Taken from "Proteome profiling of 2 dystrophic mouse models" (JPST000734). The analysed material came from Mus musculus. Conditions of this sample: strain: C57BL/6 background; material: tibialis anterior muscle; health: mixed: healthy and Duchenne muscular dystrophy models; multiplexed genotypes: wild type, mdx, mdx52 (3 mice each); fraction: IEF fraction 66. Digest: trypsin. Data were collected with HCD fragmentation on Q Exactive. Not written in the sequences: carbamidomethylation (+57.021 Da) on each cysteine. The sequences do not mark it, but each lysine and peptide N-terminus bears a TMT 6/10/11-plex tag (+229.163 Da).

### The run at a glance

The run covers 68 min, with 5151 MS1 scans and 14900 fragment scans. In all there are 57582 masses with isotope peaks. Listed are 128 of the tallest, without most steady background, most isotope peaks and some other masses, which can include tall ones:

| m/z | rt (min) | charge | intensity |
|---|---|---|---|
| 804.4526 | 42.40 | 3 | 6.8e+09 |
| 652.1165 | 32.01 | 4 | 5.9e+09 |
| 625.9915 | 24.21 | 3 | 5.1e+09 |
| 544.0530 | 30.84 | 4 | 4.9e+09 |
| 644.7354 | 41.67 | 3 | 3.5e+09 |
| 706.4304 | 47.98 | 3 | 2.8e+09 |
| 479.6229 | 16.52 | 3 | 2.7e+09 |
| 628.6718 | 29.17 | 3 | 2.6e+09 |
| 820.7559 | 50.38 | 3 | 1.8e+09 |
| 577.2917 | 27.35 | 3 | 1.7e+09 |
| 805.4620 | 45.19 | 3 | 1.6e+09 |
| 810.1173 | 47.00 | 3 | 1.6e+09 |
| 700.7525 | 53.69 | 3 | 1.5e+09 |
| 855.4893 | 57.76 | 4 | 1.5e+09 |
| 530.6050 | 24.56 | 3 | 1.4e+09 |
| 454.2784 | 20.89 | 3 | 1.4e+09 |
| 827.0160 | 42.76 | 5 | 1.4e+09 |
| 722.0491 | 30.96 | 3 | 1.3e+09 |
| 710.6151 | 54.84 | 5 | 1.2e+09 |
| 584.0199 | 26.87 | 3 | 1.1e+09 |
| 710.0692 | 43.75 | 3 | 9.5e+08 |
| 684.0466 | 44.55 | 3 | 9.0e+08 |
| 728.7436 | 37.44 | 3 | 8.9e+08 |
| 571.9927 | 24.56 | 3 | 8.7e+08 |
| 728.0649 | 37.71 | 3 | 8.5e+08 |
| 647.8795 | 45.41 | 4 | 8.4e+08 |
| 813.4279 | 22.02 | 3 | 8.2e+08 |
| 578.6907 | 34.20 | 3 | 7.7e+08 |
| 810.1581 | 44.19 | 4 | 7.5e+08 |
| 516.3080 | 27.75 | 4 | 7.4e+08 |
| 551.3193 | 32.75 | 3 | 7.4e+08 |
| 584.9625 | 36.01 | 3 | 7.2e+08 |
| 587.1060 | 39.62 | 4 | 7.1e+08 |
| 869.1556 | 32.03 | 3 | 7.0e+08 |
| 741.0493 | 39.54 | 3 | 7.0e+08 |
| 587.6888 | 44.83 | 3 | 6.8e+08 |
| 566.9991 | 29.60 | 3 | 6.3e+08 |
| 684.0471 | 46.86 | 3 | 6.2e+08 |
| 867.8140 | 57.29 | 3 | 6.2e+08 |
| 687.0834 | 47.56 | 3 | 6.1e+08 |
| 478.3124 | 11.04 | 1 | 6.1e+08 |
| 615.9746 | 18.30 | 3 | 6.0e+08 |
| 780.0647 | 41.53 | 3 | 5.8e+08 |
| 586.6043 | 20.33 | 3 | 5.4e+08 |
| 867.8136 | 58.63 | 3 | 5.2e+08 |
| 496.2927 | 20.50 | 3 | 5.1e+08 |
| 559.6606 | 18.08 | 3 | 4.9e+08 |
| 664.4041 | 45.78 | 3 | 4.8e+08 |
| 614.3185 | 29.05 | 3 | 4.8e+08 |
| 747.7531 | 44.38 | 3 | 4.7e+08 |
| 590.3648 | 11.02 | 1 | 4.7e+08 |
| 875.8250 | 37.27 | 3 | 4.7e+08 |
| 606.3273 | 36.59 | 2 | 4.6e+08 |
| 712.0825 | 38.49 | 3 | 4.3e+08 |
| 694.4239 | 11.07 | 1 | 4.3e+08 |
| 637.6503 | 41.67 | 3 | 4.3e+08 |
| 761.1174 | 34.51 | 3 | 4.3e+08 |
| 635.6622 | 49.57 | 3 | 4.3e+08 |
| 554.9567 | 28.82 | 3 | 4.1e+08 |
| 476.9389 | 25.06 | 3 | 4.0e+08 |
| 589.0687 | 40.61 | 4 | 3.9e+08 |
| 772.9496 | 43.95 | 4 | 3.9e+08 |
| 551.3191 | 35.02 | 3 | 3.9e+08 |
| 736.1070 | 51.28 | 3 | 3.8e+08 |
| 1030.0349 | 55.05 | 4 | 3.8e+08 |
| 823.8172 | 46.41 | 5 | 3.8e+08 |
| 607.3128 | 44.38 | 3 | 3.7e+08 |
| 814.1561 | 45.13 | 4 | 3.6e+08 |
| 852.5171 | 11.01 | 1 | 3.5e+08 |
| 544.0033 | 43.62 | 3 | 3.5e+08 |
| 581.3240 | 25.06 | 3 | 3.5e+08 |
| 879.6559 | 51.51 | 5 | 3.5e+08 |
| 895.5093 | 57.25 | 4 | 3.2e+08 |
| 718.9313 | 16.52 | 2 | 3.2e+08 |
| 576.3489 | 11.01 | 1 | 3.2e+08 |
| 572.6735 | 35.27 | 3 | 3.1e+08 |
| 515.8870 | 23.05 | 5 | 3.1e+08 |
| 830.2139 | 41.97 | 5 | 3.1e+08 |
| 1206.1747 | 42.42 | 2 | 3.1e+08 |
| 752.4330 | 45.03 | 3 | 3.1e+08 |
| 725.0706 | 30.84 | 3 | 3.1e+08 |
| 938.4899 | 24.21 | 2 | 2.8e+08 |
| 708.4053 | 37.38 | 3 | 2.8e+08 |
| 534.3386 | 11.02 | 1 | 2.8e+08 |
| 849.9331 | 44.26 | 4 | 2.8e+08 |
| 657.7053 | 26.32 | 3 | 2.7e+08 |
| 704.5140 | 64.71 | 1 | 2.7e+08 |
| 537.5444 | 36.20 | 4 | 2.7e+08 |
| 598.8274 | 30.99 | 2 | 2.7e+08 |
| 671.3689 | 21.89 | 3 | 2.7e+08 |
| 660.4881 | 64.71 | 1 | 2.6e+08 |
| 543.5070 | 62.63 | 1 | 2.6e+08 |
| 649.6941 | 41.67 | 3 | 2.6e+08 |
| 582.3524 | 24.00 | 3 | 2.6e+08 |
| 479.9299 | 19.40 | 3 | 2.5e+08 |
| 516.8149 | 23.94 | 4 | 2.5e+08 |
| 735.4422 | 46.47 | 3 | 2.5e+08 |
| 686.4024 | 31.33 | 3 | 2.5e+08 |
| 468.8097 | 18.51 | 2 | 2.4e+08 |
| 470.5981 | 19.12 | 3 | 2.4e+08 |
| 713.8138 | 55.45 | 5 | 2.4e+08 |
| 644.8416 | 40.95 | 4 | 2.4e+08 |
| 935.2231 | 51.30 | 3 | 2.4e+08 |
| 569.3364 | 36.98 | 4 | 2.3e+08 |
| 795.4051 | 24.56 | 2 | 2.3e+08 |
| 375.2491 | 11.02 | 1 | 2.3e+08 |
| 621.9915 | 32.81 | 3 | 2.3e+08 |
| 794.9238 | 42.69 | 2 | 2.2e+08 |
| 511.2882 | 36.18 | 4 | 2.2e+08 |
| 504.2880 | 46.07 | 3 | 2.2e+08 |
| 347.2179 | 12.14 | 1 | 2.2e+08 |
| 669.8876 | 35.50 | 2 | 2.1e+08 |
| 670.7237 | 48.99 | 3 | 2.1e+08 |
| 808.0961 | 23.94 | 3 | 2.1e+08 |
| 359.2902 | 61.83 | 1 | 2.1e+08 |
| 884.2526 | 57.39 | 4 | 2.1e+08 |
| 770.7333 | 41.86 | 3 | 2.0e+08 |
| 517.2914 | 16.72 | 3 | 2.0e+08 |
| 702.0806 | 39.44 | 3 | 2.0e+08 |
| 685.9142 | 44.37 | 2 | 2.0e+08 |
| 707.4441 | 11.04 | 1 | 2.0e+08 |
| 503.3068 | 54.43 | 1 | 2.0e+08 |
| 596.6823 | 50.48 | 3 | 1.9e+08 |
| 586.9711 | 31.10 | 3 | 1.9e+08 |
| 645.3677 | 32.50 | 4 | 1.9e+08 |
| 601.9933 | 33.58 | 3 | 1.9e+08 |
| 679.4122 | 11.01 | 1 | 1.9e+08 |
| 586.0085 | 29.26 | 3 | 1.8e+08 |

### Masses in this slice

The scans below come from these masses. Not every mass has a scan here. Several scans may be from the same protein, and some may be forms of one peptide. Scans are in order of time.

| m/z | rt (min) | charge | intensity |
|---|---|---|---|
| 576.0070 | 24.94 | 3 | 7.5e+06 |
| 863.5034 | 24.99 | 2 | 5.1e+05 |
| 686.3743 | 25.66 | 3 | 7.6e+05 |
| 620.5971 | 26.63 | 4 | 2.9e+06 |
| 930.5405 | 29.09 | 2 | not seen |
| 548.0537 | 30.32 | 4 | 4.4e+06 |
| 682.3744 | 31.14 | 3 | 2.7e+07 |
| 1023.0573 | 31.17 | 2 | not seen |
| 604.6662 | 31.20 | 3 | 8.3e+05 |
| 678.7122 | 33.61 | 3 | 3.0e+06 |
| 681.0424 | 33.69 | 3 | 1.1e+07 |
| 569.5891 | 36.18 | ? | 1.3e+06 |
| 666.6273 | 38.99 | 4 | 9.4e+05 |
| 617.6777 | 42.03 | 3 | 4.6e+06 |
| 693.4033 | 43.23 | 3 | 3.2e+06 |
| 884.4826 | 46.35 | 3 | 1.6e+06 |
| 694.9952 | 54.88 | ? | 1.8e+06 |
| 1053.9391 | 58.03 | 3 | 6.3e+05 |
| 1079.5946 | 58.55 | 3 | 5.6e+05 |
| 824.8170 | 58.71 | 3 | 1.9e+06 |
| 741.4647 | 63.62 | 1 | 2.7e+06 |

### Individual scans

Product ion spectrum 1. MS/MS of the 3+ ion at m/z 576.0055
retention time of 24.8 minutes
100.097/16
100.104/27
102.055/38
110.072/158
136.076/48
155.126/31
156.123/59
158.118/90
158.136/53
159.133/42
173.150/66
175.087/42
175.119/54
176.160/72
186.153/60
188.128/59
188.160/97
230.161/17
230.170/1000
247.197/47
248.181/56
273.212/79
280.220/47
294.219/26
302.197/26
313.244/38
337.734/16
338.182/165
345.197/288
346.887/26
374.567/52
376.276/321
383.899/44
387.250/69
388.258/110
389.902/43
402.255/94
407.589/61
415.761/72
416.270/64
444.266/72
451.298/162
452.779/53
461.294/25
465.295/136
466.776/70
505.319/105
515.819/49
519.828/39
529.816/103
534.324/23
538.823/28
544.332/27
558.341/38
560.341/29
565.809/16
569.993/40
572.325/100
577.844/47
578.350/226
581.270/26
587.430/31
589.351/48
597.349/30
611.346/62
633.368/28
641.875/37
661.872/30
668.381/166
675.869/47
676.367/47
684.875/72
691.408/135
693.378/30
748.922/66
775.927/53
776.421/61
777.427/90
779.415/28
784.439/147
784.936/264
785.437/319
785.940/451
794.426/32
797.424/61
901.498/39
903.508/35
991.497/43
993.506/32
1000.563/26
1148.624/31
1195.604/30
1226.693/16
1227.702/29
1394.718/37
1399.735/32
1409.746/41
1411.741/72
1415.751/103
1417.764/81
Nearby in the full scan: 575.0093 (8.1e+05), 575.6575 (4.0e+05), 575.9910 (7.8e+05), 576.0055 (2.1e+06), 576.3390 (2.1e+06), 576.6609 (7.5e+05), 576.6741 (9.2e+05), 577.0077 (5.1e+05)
Labelled peaks: 102.055 E immonium, 136.076 Y immonium, 230.170 intact tag, 345.197 b1, 376.276 y1, 416.270 a2, 444.266 b2, 465.295 b4^2, 505.319 y2, 529.816 b5^2, 544.332 a3, 572.325 b3, 577.844 y5^2, 611.346 b6^2, 641.875 y6^2, 668.381 y3, 675.869 b7^2, 676.367 b7^2 iso1, 691.408 y7^2, 779.415 y4-18, 797.424 y4
What it could be:
- DVQKEYEK - 99%

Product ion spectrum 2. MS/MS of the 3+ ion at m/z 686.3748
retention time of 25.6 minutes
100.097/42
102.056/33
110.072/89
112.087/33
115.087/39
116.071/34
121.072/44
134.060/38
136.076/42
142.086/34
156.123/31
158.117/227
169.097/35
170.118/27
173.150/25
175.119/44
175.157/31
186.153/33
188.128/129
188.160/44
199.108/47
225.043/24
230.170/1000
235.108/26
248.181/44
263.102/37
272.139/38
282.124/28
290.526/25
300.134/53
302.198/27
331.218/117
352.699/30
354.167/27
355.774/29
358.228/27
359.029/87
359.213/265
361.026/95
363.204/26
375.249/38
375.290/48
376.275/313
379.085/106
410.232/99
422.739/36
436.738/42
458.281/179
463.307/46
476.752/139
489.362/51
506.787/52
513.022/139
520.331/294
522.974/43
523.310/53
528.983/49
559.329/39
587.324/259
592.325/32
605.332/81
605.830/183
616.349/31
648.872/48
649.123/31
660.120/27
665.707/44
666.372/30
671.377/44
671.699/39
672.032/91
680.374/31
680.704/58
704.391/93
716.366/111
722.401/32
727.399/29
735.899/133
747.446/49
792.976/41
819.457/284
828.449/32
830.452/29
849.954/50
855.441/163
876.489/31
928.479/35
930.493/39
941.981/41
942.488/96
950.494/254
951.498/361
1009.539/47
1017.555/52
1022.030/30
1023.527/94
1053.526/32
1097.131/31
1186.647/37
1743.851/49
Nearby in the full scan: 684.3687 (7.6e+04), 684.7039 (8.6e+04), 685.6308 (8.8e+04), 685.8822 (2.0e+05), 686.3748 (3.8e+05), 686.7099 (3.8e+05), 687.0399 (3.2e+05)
Labelled peaks: 102.056 E immonium, 112.087 R-17 immonium, 169.097 PA internal, 199.108 PT internal, 230.170 intact tag, 272.139 PW[Oxidation]-28 internal, 300.134 PW[Oxidation] internal, 331.218 a1, 352.699 y4-18^2, 359.213 b1, 376.275 y1, 410.232 y5^2, 436.738 b5^2, 458.281 b2, 463.307 y2, 476.752 b6-17^2, 520.331 y3, 559.329 a3, 587.324 b3, 671.377 y10^2, 680.374 p-18^3, 680.704 p-17^3, 704.391 y4-18, 716.366 b4, 722.401 y4, 735.899 y11^2, 819.457 y5, 849.954 y13^2, 855.441 b5-17, 1017.555 y7, 1023.527 b7-17
What it could be:
- EVEERPAPTPW[Oxidation]GSK - 75%
- something else - 25%

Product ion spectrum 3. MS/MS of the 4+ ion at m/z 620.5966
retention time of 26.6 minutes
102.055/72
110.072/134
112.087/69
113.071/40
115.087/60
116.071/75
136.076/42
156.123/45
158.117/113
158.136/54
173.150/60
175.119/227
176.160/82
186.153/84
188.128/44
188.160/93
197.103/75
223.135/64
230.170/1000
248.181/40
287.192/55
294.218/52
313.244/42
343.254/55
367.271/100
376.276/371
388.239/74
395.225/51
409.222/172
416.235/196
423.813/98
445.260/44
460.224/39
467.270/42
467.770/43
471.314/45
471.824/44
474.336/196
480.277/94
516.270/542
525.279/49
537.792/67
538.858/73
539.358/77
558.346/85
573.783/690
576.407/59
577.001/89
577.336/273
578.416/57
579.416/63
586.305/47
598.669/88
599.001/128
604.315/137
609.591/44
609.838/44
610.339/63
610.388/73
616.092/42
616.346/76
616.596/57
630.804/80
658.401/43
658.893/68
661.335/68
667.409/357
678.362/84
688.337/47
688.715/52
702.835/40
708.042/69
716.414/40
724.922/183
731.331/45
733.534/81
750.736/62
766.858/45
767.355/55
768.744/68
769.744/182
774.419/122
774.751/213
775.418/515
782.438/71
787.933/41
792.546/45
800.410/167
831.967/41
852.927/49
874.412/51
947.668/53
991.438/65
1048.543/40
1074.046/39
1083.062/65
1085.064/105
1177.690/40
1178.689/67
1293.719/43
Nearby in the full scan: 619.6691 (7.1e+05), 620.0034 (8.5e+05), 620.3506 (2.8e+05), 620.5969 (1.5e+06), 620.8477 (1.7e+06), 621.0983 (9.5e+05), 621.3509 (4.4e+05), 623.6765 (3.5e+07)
Labelled peaks: 102.055 E immonium, 112.087 R-17 immonium, 230.170 intact tag, 287.192 b1, 367.271 y2^2, 376.276 y1, 388.239 a2, 409.222 b6^2, 416.235 b2, 423.813 y3^2, 474.336 y4^2, 516.270 b8^2, 538.858 y5^2, 539.358 y5^2 iso1, 573.783 b9^2, 586.305 b4-18, 604.315 b4, 610.388 y6^2, 616.092 p-18^4, 616.346 p-18^4 iso1, 616.596 p-18^4 iso2, 630.804 b10^2, 658.401 y7-18^2, 658.893 y7-17^2, 661.335 b5, 667.409 y7^2, 688.715 y14^3, 716.414 y8-17^2, 724.922 y8^2, 733.534 y2, 766.858 b12^2, 767.355 b12^2 iso1, 782.438 y9^2, 800.410 b6-17, 831.967 y10^2, 947.668 y4
What it could be:
- GETSGRVDDNE[Methyl]ETIKK - 75%
- GETSGRVDDNEE[Methyl]TIKK - 15%
The site of the modification is ambiguous.

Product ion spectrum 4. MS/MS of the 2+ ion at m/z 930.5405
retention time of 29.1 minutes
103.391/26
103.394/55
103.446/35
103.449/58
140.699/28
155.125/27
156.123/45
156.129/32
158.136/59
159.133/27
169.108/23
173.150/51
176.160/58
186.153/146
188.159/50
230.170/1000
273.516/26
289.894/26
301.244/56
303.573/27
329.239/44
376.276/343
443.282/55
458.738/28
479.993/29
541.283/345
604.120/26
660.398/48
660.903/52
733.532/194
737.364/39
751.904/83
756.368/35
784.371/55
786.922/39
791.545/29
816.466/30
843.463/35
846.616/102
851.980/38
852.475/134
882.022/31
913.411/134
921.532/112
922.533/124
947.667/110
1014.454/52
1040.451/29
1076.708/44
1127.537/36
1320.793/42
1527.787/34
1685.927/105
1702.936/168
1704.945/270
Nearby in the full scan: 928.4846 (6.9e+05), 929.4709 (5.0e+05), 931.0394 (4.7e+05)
Labelled peaks: 230.170 intact tag, 301.244 a1, 329.239 b1, 376.276 y1, 541.283 b3, 660.398 y7^2, 660.903 y7^2 iso1, 733.532 y2, 756.368 a5, 784.371 b5, 846.616 y3, 913.411 b6, 921.532 p-18^2, 947.667 y4, 1014.454 b7, 1076.708 y5, 1127.537 b8
What it could be:
- VD[Dehydrated]DNEETIKK - 45%
- VDD[Dehydrated]NEETIKK - 45%
The site of the modification is ambiguous.

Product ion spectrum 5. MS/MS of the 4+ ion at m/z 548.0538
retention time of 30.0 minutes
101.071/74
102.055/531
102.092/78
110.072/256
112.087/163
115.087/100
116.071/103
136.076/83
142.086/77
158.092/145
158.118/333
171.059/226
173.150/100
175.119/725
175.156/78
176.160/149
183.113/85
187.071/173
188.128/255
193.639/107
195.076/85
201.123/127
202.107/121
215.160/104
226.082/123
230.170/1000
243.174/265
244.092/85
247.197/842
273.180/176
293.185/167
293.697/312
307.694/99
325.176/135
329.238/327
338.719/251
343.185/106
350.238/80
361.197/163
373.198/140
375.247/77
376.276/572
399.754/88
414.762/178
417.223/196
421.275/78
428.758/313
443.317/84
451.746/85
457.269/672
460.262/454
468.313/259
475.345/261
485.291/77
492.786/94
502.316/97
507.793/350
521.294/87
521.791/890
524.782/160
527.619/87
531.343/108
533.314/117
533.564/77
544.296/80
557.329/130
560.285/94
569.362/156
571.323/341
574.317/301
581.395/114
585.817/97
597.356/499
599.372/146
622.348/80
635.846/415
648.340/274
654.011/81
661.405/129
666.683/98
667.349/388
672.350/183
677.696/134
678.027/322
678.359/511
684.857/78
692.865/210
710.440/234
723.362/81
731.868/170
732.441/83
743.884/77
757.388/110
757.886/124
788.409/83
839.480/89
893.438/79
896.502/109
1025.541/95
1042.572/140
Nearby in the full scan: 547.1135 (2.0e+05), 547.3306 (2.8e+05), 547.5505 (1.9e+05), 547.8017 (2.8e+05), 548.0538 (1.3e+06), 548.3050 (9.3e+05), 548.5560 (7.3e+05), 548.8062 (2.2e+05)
Labelled peaks: nothing assigned
What it could be: no reliable match

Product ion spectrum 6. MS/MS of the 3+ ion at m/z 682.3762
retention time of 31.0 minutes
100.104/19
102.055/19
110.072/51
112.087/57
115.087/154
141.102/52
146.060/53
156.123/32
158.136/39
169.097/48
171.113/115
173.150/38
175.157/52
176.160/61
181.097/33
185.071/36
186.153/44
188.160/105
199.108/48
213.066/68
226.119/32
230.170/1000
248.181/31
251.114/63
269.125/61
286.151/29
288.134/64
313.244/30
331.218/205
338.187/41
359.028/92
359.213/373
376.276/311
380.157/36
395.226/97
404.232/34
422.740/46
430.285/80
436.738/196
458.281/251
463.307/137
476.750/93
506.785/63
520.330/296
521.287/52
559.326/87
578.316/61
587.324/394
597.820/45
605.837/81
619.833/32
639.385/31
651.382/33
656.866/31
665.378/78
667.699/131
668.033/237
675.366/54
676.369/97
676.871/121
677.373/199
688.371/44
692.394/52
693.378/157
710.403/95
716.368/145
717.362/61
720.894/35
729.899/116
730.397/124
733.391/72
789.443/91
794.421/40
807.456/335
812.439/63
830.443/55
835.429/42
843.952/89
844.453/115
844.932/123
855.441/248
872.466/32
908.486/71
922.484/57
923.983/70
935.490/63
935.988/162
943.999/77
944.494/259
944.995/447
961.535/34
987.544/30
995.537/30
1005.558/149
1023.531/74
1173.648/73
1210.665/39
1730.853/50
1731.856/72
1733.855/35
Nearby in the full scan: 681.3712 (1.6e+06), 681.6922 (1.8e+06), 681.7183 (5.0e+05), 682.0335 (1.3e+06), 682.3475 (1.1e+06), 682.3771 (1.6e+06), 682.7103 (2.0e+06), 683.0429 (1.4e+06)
Labelled peaks: 102.055 E immonium, 112.087 R-17 immonium, 141.102 PA-28 internal, 169.097 PA internal, 171.113 PT-28 internal, 181.097 PT-18 internal, 199.108 PT internal, 230.170 intact tag, 286.151 ER internal, 288.134 PW[Trp->Kynurenin] internal, 331.218 a1, 359.213 b1, 376.276 y1, 395.226 y5-18^2, 404.232 y5^2, 430.285 a2, 436.738 b5^2, 458.281 b2, 463.307 y2, 476.750 b6-17^2, 520.330 y3, 559.326 a3, 578.316 y9-18^2, 587.324 b3, 619.833 b9^2, 656.866 y10-17^2, 665.378 y10^2, 676.369 p-18^3, 688.371 a4, 692.394 y4-18, 693.378 y4-17, 710.403 y4, 716.368 b4, 720.894 y11-18^2, 729.899 y11^2, 730.397 y11^2 iso1, 789.443 y5-18, 794.421 y12^2, 807.456 y5, 835.429 b13^2, 843.952 y13^2, 844.453 y13^2 iso1, 855.441 b5-17, 872.466 b5, 987.544 y7-18, 1005.558 y7, 1023.531 b7-17, 1173.648 y9
What it could be:
- EVEERPAPTPW[Trp->Kynurenin]GSK - 90%

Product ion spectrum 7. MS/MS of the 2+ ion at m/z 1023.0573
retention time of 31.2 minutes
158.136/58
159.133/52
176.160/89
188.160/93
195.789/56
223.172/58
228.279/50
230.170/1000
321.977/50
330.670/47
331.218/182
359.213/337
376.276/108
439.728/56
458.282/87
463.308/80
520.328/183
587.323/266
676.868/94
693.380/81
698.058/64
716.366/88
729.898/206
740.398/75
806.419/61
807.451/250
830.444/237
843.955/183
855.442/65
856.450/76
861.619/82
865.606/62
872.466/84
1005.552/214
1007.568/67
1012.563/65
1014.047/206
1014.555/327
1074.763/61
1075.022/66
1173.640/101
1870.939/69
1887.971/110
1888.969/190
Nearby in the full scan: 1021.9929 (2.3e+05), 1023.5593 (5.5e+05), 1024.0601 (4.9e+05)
Same neutral mass as scan 6, at another charge and at about the same time. The peaks in common include that scan's y1, y2, y3, y5, y7, y9, y11^2 and y13^2.
Labelled peaks: 230.170 intact tag, 331.218 a1, 359.213 b1, 376.276 y1, 458.282 b2, 463.308 y2, 520.328 y3, 587.323 b3, 693.380 y4-17, 716.366 b4, 729.898 y11^2, 807.451 y5, 843.955 y13^2, 855.442 b5-17, 872.466 b5, 1005.552 y7, 1014.047 p-18^2, 1014.555 p-17^2, 1173.640 y9
What it could be:
- EVEERPAPTPW[Trp->Kynurenin]GSK - 90%

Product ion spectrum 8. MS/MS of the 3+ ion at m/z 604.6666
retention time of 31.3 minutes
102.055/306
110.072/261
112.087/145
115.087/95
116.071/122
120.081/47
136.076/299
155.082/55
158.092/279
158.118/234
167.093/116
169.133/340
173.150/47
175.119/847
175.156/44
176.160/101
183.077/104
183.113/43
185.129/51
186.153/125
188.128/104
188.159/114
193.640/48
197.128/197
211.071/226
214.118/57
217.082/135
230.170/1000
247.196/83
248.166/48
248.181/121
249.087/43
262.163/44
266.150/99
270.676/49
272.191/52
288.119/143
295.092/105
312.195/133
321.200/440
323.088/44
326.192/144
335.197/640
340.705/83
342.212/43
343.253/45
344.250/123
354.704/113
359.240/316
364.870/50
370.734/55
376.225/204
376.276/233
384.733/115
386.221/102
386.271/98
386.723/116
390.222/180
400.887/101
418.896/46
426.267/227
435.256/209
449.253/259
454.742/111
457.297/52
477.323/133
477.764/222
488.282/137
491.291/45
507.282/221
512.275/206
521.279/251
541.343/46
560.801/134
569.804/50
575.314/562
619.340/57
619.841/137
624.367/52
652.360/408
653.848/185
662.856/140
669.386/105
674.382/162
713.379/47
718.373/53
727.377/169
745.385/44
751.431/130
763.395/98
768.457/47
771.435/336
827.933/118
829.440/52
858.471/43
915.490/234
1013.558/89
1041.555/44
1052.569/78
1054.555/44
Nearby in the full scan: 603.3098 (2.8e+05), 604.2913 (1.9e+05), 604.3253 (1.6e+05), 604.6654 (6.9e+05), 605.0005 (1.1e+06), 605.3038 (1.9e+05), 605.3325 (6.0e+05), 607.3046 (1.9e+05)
Labelled peaks: 102.055 E immonium, 112.087 R-17 immonium, 155.082 GP internal, 158.092 y1-17, 169.133 PV-28 internal, 175.119 y1, 185.129 AL internal, 193.640 b1^2, 197.128 PV internal, 217.082 SE internal, 230.170 intact tag, 262.163 b3-17^2, 270.676 b3^2, 288.119 SEA internal, 326.192 b4-18^2, 335.197 b4^2, 342.212 y3-17, 359.240 y3, 384.733 b5^2, 386.221 y7^2, 386.271 b1, 426.267 b2-17, 449.253 b6^2, 477.764 b7^2, 488.282 y4, 512.275 b8-18^2, 521.279 b8^2, 560.801 b9-18^2, 569.804 b9^2, 575.314 y5, 619.340 b10^2, 652.360 b4-17, 653.848 b11-18^2, 662.856 b11^2, 669.386 b4, 674.382 y6, 718.373 b12-18^2, 727.377 b12^2, 751.431 b5-17, 768.457 b5, 771.435 y7, 858.471 y8, 915.490 y9, 1013.558 a8, 1041.555 b8
What it could be:
- RGPEVEGSPVSEALR - 99%

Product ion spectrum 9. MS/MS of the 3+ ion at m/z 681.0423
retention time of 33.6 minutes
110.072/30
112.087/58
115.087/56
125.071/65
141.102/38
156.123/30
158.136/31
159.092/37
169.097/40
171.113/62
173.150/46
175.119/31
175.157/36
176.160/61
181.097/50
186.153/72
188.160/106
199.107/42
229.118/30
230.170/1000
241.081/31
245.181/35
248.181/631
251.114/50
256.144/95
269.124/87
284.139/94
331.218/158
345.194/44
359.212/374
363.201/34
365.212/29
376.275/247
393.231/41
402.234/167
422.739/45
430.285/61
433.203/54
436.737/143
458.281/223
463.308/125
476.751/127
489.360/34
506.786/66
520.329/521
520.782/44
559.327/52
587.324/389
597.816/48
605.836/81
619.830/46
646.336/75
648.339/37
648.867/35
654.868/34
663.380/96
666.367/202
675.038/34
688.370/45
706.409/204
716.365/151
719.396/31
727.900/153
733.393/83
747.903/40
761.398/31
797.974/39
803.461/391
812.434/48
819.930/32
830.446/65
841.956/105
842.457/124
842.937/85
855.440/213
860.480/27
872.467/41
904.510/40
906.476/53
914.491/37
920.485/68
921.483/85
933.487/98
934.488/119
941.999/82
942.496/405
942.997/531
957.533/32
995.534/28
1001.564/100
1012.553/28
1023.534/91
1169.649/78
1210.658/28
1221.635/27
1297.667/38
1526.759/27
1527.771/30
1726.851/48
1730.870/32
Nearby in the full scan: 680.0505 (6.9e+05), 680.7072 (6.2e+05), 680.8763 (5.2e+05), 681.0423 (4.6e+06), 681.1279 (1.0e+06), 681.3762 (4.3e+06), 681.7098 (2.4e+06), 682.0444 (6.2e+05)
Relative to scan 7, the neutral mass is about 3.99 Da lighter. The peaks in common include that scan's b1, b2, b3, b4, b5, y1, y2 and y3. Moved by the same mass, divided by the ion's charge: scan 7's y5 to 803.461, y7 to 1001.564, y9 to 1169.649, y11^2 to 727.900, y13^2 to 841.956.
Labelled peaks: 112.087 R-17 immonium, 141.102 PA-28 internal, 159.092 W immonium, 169.097 PA internal, 171.113 PT-28 internal, 181.097 PT-18 internal, 199.107 PT internal, 229.118 VE internal, 230.170 intact tag, 256.144 PW-28 internal, 284.139 PW internal, 331.218 a1, 345.194 y4-17^2, 359.212 b1, 376.275 y1, 393.231 y5-18^2, 402.234 y5^2, 430.285 a2, 436.737 b5^2, 458.281 b2, 463.308 y2, 476.751 b6-17^2, 520.329 y3, 520.782 b7^2, 559.327 a3, 587.324 b3, 619.830 b9^2, 654.868 y10-17^2, 663.380 y10^2, 675.038 p-18^3, 688.370 a4, 706.409 y4, 716.365 b4, 727.900 y11^2, 761.398 b11^2, 803.461 y5, 841.956 y13^2, 842.457 y13^2 iso1, 855.440 b5-17, 872.467 b5, 904.510 y6, 1001.564 y7, 1023.534 b7-17, 1169.649 y9, 1221.635 b9-17
What it could be:
- EVEERPAPTPWGSK - 99%

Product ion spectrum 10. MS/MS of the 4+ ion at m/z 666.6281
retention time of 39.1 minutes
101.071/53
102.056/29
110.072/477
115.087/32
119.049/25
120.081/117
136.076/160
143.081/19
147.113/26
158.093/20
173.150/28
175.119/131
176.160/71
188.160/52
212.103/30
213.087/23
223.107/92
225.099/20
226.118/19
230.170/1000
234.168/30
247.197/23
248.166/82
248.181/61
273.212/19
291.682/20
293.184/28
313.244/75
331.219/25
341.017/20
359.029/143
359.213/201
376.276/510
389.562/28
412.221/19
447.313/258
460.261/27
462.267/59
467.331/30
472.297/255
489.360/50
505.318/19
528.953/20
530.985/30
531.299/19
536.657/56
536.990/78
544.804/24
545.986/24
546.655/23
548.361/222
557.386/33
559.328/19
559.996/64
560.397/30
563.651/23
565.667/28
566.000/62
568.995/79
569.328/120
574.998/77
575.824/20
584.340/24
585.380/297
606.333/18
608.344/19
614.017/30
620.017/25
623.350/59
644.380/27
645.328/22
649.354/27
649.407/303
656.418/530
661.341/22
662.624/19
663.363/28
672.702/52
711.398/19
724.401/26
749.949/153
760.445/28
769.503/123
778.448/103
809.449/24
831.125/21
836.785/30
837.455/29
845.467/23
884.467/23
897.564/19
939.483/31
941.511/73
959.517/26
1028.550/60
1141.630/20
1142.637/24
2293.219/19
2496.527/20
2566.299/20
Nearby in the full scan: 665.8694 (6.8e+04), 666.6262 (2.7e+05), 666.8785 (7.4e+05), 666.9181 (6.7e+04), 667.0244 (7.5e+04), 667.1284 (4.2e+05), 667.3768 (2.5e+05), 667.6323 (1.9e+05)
Labelled peaks: 101.071 Q immonium, 102.056 E immonium, 110.072 H immonium, 136.076 Y immonium, 225.099 HS internal, 230.170 intact tag, 331.219 a1, 359.213 b1, 376.276 y1, 447.313 y2, 472.297 b2, 545.986 b10^3, 548.361 y3, 557.386 a3, 574.998 b11^3, 585.380 b3, 649.407 y4, 656.418 b4, 749.949 b9^2, 760.445 y5-18, 769.503 b5, 778.448 y5, 897.564 b6, 939.483 y12-17^2, 941.511 y6, 1028.550 y7, 1141.630 b8, 1142.637 b8 iso1
What it could be:
- ELIALQEDKHSYETTAK - 99%

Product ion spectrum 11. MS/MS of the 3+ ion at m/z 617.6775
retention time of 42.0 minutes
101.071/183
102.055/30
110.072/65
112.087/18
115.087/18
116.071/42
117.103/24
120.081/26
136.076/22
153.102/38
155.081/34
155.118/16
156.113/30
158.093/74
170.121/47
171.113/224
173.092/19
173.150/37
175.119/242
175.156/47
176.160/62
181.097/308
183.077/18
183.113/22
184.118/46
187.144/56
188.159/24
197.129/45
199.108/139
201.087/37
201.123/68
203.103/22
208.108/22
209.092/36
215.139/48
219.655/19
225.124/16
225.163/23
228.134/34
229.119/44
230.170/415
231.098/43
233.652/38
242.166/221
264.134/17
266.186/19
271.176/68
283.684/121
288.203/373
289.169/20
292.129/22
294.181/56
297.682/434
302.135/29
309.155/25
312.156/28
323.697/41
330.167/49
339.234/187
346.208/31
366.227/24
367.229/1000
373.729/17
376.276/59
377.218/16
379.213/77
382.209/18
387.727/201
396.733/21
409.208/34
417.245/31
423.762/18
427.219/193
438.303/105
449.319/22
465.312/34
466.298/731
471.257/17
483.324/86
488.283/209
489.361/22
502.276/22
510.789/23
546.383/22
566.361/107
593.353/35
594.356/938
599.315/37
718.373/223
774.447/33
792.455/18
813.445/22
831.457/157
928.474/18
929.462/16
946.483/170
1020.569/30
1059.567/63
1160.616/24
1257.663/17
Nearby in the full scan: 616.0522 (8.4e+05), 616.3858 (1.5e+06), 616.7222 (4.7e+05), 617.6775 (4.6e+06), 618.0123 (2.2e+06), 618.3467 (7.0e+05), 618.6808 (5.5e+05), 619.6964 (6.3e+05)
Labelled peaks: 101.071 Q immonium, 102.055 E immonium, 110.072 H immonium, 112.087 R-17 immonium, 158.093 y1-17, 171.113 PT-28 internal, 173.092 EA-28 internal, 175.119 y1, 181.097 PT-18 internal, 183.077 EA-18 internal, 184.118 b1^2, 187.144 TL-28 internal, 197.129 TL-18 internal, 199.108 PT internal, 201.087 EA internal, 201.123 LD-28 internal, 203.103 TE-28 internal, 215.139 TL internal, 228.134 VQ internal, 229.119 LD internal, 230.170 intact tag, 231.098 TE internal, 233.652 b2^2, 271.176 y2-17, 288.203 y2, 289.169 b3-17^2, 297.682 b3^2, 302.135 TEA internal, 312.156 TLD-18 internal, 330.167 TLD internal, 339.234 a1, 346.208 b4^2, 367.229 b1, 387.727 b5-18^2, 396.733 b5^2, 417.245 y3, 427.219 PTLD internal, 438.303 a2, 466.298 b2, 471.257 y4-17, 488.283 y4, 502.276 b7-17^2, 510.789 b7^2, 566.361 a3, 594.356 b3, 599.315 y5-18, 718.373 y6, 774.447 b5-18, 792.455 b5, 813.445 y7-18, 831.457 y7, 928.474 y8-18, 929.462 y8-17, 946.483 y8, 1020.569 b7, 1059.567 y9, 1160.616 y10, 1257.663 y11
What it could be:
- HVQPTLDLTEAELR - 99%

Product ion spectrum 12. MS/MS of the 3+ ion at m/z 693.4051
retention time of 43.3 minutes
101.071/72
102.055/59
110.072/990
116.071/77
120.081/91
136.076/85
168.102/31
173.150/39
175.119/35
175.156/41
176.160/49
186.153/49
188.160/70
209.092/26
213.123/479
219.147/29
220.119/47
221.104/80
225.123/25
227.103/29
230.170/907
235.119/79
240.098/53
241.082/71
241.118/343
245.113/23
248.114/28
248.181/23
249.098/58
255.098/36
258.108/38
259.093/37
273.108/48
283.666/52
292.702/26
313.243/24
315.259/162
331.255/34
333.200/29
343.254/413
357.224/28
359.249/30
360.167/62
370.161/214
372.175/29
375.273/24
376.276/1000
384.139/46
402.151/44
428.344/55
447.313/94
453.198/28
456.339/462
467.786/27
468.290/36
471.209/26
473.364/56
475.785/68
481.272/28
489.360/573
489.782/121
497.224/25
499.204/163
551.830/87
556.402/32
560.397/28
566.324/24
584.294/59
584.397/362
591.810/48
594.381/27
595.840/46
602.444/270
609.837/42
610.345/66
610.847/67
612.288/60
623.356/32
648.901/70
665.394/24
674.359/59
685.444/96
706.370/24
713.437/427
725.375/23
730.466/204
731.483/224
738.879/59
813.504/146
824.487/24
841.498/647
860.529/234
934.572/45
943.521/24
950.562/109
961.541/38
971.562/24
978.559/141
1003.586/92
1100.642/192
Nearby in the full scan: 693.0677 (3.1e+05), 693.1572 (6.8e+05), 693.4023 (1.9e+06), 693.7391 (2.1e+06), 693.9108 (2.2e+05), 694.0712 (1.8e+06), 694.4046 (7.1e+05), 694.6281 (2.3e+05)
Labelled peaks: 101.071 Q immonium, 102.055 E immonium, 110.072 H immonium, 213.123 PE[Methyl]-28 internal, 230.170 intact tag, 235.119 HP internal, 240.098 QE-18 internal, 241.082 EE-18 internal, 241.118 PE[Methyl] internal, 245.113 E[Methyl]E-28 internal, 255.098 E[Methyl]E-18 internal, 258.108 QE internal, 259.093 EE internal, 273.108 E[Methyl]E internal, 315.259 a1, 343.254 b1, 359.249 y1-17, 370.161 PE[Methyl]E internal, 372.175 EEL internal, 376.276 y1, 384.139 E[Methyl]EE-18 internal, 402.151 E[Methyl]EE internal, 428.344 a2, 456.339 b2, 481.272 b6-17^2, 489.360 y2, 489.782 b6^2, 499.204 PE[Methyl]EE internal, 556.402 a3, 584.397 b3, 602.444 y3, 609.837 b8^2, 610.345 y8-18^2, 610.847 y8-18^2 iso1, 612.288 PE[Methyl]EEL internal, 674.359 b9^2, 685.444 a4, 713.437 b4, 725.375 PE[Methyl]EELI internal, 731.483 y4, 738.879 b10^2, 813.504 a5, 841.498 b5, 860.529 y5, 950.562 a6, 978.559 b6, 1003.586 y6, 1100.642 y7
What it could be:
- LIQEQHPE[Methyl]EELIK - 90%

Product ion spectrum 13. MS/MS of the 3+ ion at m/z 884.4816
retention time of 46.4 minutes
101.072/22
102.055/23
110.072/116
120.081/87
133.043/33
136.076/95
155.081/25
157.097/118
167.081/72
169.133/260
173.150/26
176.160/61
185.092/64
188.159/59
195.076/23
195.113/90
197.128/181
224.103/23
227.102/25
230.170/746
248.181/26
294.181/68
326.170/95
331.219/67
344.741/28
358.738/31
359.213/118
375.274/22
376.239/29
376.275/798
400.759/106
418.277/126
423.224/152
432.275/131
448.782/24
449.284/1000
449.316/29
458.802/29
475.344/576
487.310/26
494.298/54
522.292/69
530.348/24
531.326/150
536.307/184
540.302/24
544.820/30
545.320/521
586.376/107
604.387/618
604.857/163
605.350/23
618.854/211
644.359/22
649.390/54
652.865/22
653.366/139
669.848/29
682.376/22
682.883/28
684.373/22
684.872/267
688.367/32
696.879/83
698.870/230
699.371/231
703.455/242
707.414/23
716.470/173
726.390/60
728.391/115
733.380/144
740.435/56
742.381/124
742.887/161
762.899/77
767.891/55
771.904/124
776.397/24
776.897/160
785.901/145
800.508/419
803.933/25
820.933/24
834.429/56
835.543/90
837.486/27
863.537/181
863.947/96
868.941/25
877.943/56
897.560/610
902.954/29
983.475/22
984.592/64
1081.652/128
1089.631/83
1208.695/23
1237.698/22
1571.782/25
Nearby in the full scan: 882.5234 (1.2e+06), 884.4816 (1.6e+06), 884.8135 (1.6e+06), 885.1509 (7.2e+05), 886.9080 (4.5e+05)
Labelled peaks: 102.055 E immonium, 120.081 F immonium, 133.043 C(cam) immonium, 157.097 SP-28 internal, 167.081 SP-18 internal, 169.133 PV-28 internal, 185.092 SP internal, 195.113 PP internal, 197.128 PV internal, 227.102 PE internal, 230.170 intact tag, 294.181 y3-17^2, 326.170 PVE internal, 331.219 a1, 358.738 b2^2, 359.213 b1, 376.275 y1, 400.759 y5^2, 423.224 PPVE internal, 432.275 b3^2, 449.284 y6^2, 475.344 y2, 522.292 PPVEV internal, 545.320 b5^2, 586.376 y3-18, 604.387 y3, 618.854 b6^2, 698.870 b7^2, 699.371 y11-18^2, 703.455 y4, 716.470 b2, 733.380 b8-18^2, 742.381 b8^2, 742.887 b8^2 iso1, 776.897 b9-18^2, 785.901 b9^2, 800.508 y5, 834.429 b10^2, 835.543 a3, 863.537 b3, 868.941 b11-18^2, 877.943 b11^2, 897.560 y6, 984.592 y7, 1081.652 y8, 1089.631 b5, 1237.698 y10-18
What it could be:
- EKFPEFCSSPSPPVEVK - 99%

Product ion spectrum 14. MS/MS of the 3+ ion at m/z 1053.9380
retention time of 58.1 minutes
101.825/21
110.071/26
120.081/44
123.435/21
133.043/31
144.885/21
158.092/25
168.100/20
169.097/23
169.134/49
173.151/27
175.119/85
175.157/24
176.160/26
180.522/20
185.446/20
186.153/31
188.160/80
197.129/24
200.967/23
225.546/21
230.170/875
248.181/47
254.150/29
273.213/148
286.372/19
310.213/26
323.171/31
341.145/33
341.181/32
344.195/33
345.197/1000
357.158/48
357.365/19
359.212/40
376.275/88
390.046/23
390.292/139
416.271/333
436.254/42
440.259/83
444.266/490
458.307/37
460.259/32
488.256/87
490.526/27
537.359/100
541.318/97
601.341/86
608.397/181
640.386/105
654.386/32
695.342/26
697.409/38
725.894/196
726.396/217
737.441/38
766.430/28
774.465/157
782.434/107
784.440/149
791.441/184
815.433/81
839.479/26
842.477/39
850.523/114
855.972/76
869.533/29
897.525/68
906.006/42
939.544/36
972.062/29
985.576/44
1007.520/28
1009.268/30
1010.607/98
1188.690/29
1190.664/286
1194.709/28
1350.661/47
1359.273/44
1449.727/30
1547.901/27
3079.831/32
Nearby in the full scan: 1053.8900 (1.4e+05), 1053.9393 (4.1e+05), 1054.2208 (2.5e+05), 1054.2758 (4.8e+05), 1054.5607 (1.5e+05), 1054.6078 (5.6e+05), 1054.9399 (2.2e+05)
Labelled peaks: nothing assigned
What it could be: no reliable match

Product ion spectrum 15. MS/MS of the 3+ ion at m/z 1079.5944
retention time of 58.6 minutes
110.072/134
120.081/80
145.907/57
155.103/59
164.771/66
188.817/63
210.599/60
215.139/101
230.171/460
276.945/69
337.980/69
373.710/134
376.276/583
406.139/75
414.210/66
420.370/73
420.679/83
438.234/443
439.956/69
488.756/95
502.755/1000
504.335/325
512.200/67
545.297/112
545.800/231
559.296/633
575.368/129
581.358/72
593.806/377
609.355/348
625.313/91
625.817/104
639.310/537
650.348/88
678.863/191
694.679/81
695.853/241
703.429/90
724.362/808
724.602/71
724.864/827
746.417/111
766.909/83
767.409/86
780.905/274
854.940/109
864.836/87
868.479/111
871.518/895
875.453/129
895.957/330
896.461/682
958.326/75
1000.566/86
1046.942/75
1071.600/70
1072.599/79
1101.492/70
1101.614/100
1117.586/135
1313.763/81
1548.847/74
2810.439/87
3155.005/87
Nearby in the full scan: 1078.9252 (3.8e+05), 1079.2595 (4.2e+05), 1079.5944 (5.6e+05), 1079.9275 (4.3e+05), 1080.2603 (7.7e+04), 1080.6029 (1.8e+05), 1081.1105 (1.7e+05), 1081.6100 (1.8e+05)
Labelled peaks: 110.072 H immonium, 120.081 F immonium, 215.139 TL internal, 230.171 intact tag, 373.710 b5^2, 376.276 y1, 438.234 b6^2, 502.755 b7^2, 504.335 y2, 559.296 b8^2, 575.368 y3, 581.358 a4, 609.355 b4, 639.310 b9^2, 695.853 b10^2, 703.429 y4, 724.362 b11^2, 724.864 b11^2 iso1, 746.417 b5, 780.905 b12^2, 871.518 y6, 875.453 b6, 895.957 b14-18^2, 896.461 b14-17^2, 1000.566 y7, 1101.614 y8, 1117.586 b8, 1313.763 y10
What it could be:
- GPPQHEEICLGLFTLVLTEPAQAQK selected as M+2 - 99%

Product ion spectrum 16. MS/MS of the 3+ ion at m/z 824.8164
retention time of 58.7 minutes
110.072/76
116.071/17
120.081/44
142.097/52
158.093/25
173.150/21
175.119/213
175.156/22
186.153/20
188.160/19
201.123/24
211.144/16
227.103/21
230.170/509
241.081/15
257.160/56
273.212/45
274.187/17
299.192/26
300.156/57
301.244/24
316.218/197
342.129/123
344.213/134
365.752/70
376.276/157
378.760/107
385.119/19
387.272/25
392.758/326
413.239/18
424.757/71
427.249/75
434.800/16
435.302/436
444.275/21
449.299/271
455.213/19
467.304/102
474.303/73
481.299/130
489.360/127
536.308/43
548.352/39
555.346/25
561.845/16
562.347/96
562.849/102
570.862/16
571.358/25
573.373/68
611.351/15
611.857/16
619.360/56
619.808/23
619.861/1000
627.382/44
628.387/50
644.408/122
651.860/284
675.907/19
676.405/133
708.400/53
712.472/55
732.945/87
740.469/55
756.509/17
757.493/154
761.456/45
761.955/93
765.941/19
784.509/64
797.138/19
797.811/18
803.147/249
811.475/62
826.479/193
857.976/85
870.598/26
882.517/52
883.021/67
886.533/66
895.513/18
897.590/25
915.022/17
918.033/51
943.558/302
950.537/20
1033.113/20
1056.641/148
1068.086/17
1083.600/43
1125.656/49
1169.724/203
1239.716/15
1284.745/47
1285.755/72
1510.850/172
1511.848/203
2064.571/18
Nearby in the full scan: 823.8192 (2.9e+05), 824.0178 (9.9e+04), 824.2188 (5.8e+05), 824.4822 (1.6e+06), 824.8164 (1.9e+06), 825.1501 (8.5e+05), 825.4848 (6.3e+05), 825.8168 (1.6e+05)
Labelled peaks: 158.093 y1-17, 175.119 y1, 230.170 intact tag, 257.160 y2-17, 274.187 y2, 300.156 LGE internal, 316.218 a1, 342.129 PED internal, 344.213 b1, 387.272 y3, 413.239 ILGE internal, 424.757 b3^2, 427.249 b2-64, 455.213 IPED internal, 474.303 y4, 481.299 b4^2, 573.373 y5, 627.382 y6-17, 628.387 y6-17 iso1, 644.408 y6, 651.860 b7^2, 708.400 b8^2, 740.469 y7-17, 757.493 y7, 784.509 b3-64, 803.147 p-64^3, 857.976 b11^2, 886.533 y8, 897.590 b4-64, 943.558 y9, 1056.641 y10, 1169.724 y11, 1284.745 y12, 1285.755 y12 iso1, 1510.850 y14, 1511.848 b9-17
What it could be:
- NM[Oxidation]KIPEDILGEIAVSIVR selected as M+1 - 99%

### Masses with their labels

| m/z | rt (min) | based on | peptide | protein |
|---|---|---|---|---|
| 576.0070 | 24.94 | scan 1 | DVQKEYEK | Slmap |
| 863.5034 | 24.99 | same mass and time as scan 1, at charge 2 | DVQKEYEK | Slmap |
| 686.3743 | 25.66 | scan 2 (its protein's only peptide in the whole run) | EVEERPAPTPW[Oxidation]GSK (uncertain) | Arpc1b, if the peptide is right (rests on one peptide) |
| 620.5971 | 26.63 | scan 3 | GETSGRVDDNE[Methyl]ETIKK (site uncertain) | Ak1 |
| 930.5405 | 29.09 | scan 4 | VD[Dehydrated]DNEETIKK (site uncertain) | Ak1 |
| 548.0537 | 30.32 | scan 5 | unlabelled | - |
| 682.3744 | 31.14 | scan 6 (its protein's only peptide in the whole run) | EVEERPAPTPW[Trp->Kynurenin]GSK | Arpc1b (rests on one peptide) |
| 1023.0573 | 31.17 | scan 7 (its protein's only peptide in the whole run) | EVEERPAPTPW[Trp->Kynurenin]GSK | Arpc1b (rests on one peptide) |
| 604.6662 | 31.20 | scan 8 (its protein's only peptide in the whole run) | RGPEVEGSPVSEALR | Brwd1 (rests on one peptide) |
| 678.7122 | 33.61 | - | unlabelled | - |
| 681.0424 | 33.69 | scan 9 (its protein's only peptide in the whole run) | EVEERPAPTPWGSK | Arpc1b (rests on one peptide) |
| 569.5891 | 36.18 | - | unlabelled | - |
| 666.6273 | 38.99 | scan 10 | ELIALQEDKHSYETTAK | Slmap |
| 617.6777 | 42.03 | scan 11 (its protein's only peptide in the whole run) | HVQPTLDLTEAELR | Cspg4 (rests on one peptide) |
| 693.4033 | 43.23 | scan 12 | LIQEQHPE[Methyl]EELIK | Sptan1 |
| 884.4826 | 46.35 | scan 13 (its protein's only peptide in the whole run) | EKFPEFCSSPSPPVEVK | Ints3 (rests on one peptide) |
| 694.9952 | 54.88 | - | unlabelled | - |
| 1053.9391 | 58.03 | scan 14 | unlabelled | - |
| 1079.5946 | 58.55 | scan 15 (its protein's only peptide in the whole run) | GPPQHEEICLGLFTLVLTEPAQAQK selected as M+2 | Ints3 (rests on one peptide) |
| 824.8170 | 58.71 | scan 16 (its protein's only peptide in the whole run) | NM[Oxidation]KIPEDILGEIAVSIVR selected as M+1 | Map2k3 (rests on one peptide) |
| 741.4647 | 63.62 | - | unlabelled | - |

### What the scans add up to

- Scans 1 and 10: 2 peptides of Sarcolemmal membrane-associated protein (Slmap, Q3URD3). These scans cover residues 239-255 and 766-773 of its 845 residues.
- Scans 3 and 4: 2 peptides of Adenylate kinase isoenzyme 1 (Ak1, Q9R0Y5). These scans cover residues 133-148 of its 194 residues.
- Scans 13 and 15: 2 peptides of Integrator complex subunit 3 (Ints3, Q7TPD0). These scans cover residues 81-105 and 490-506 of its 1041 residues.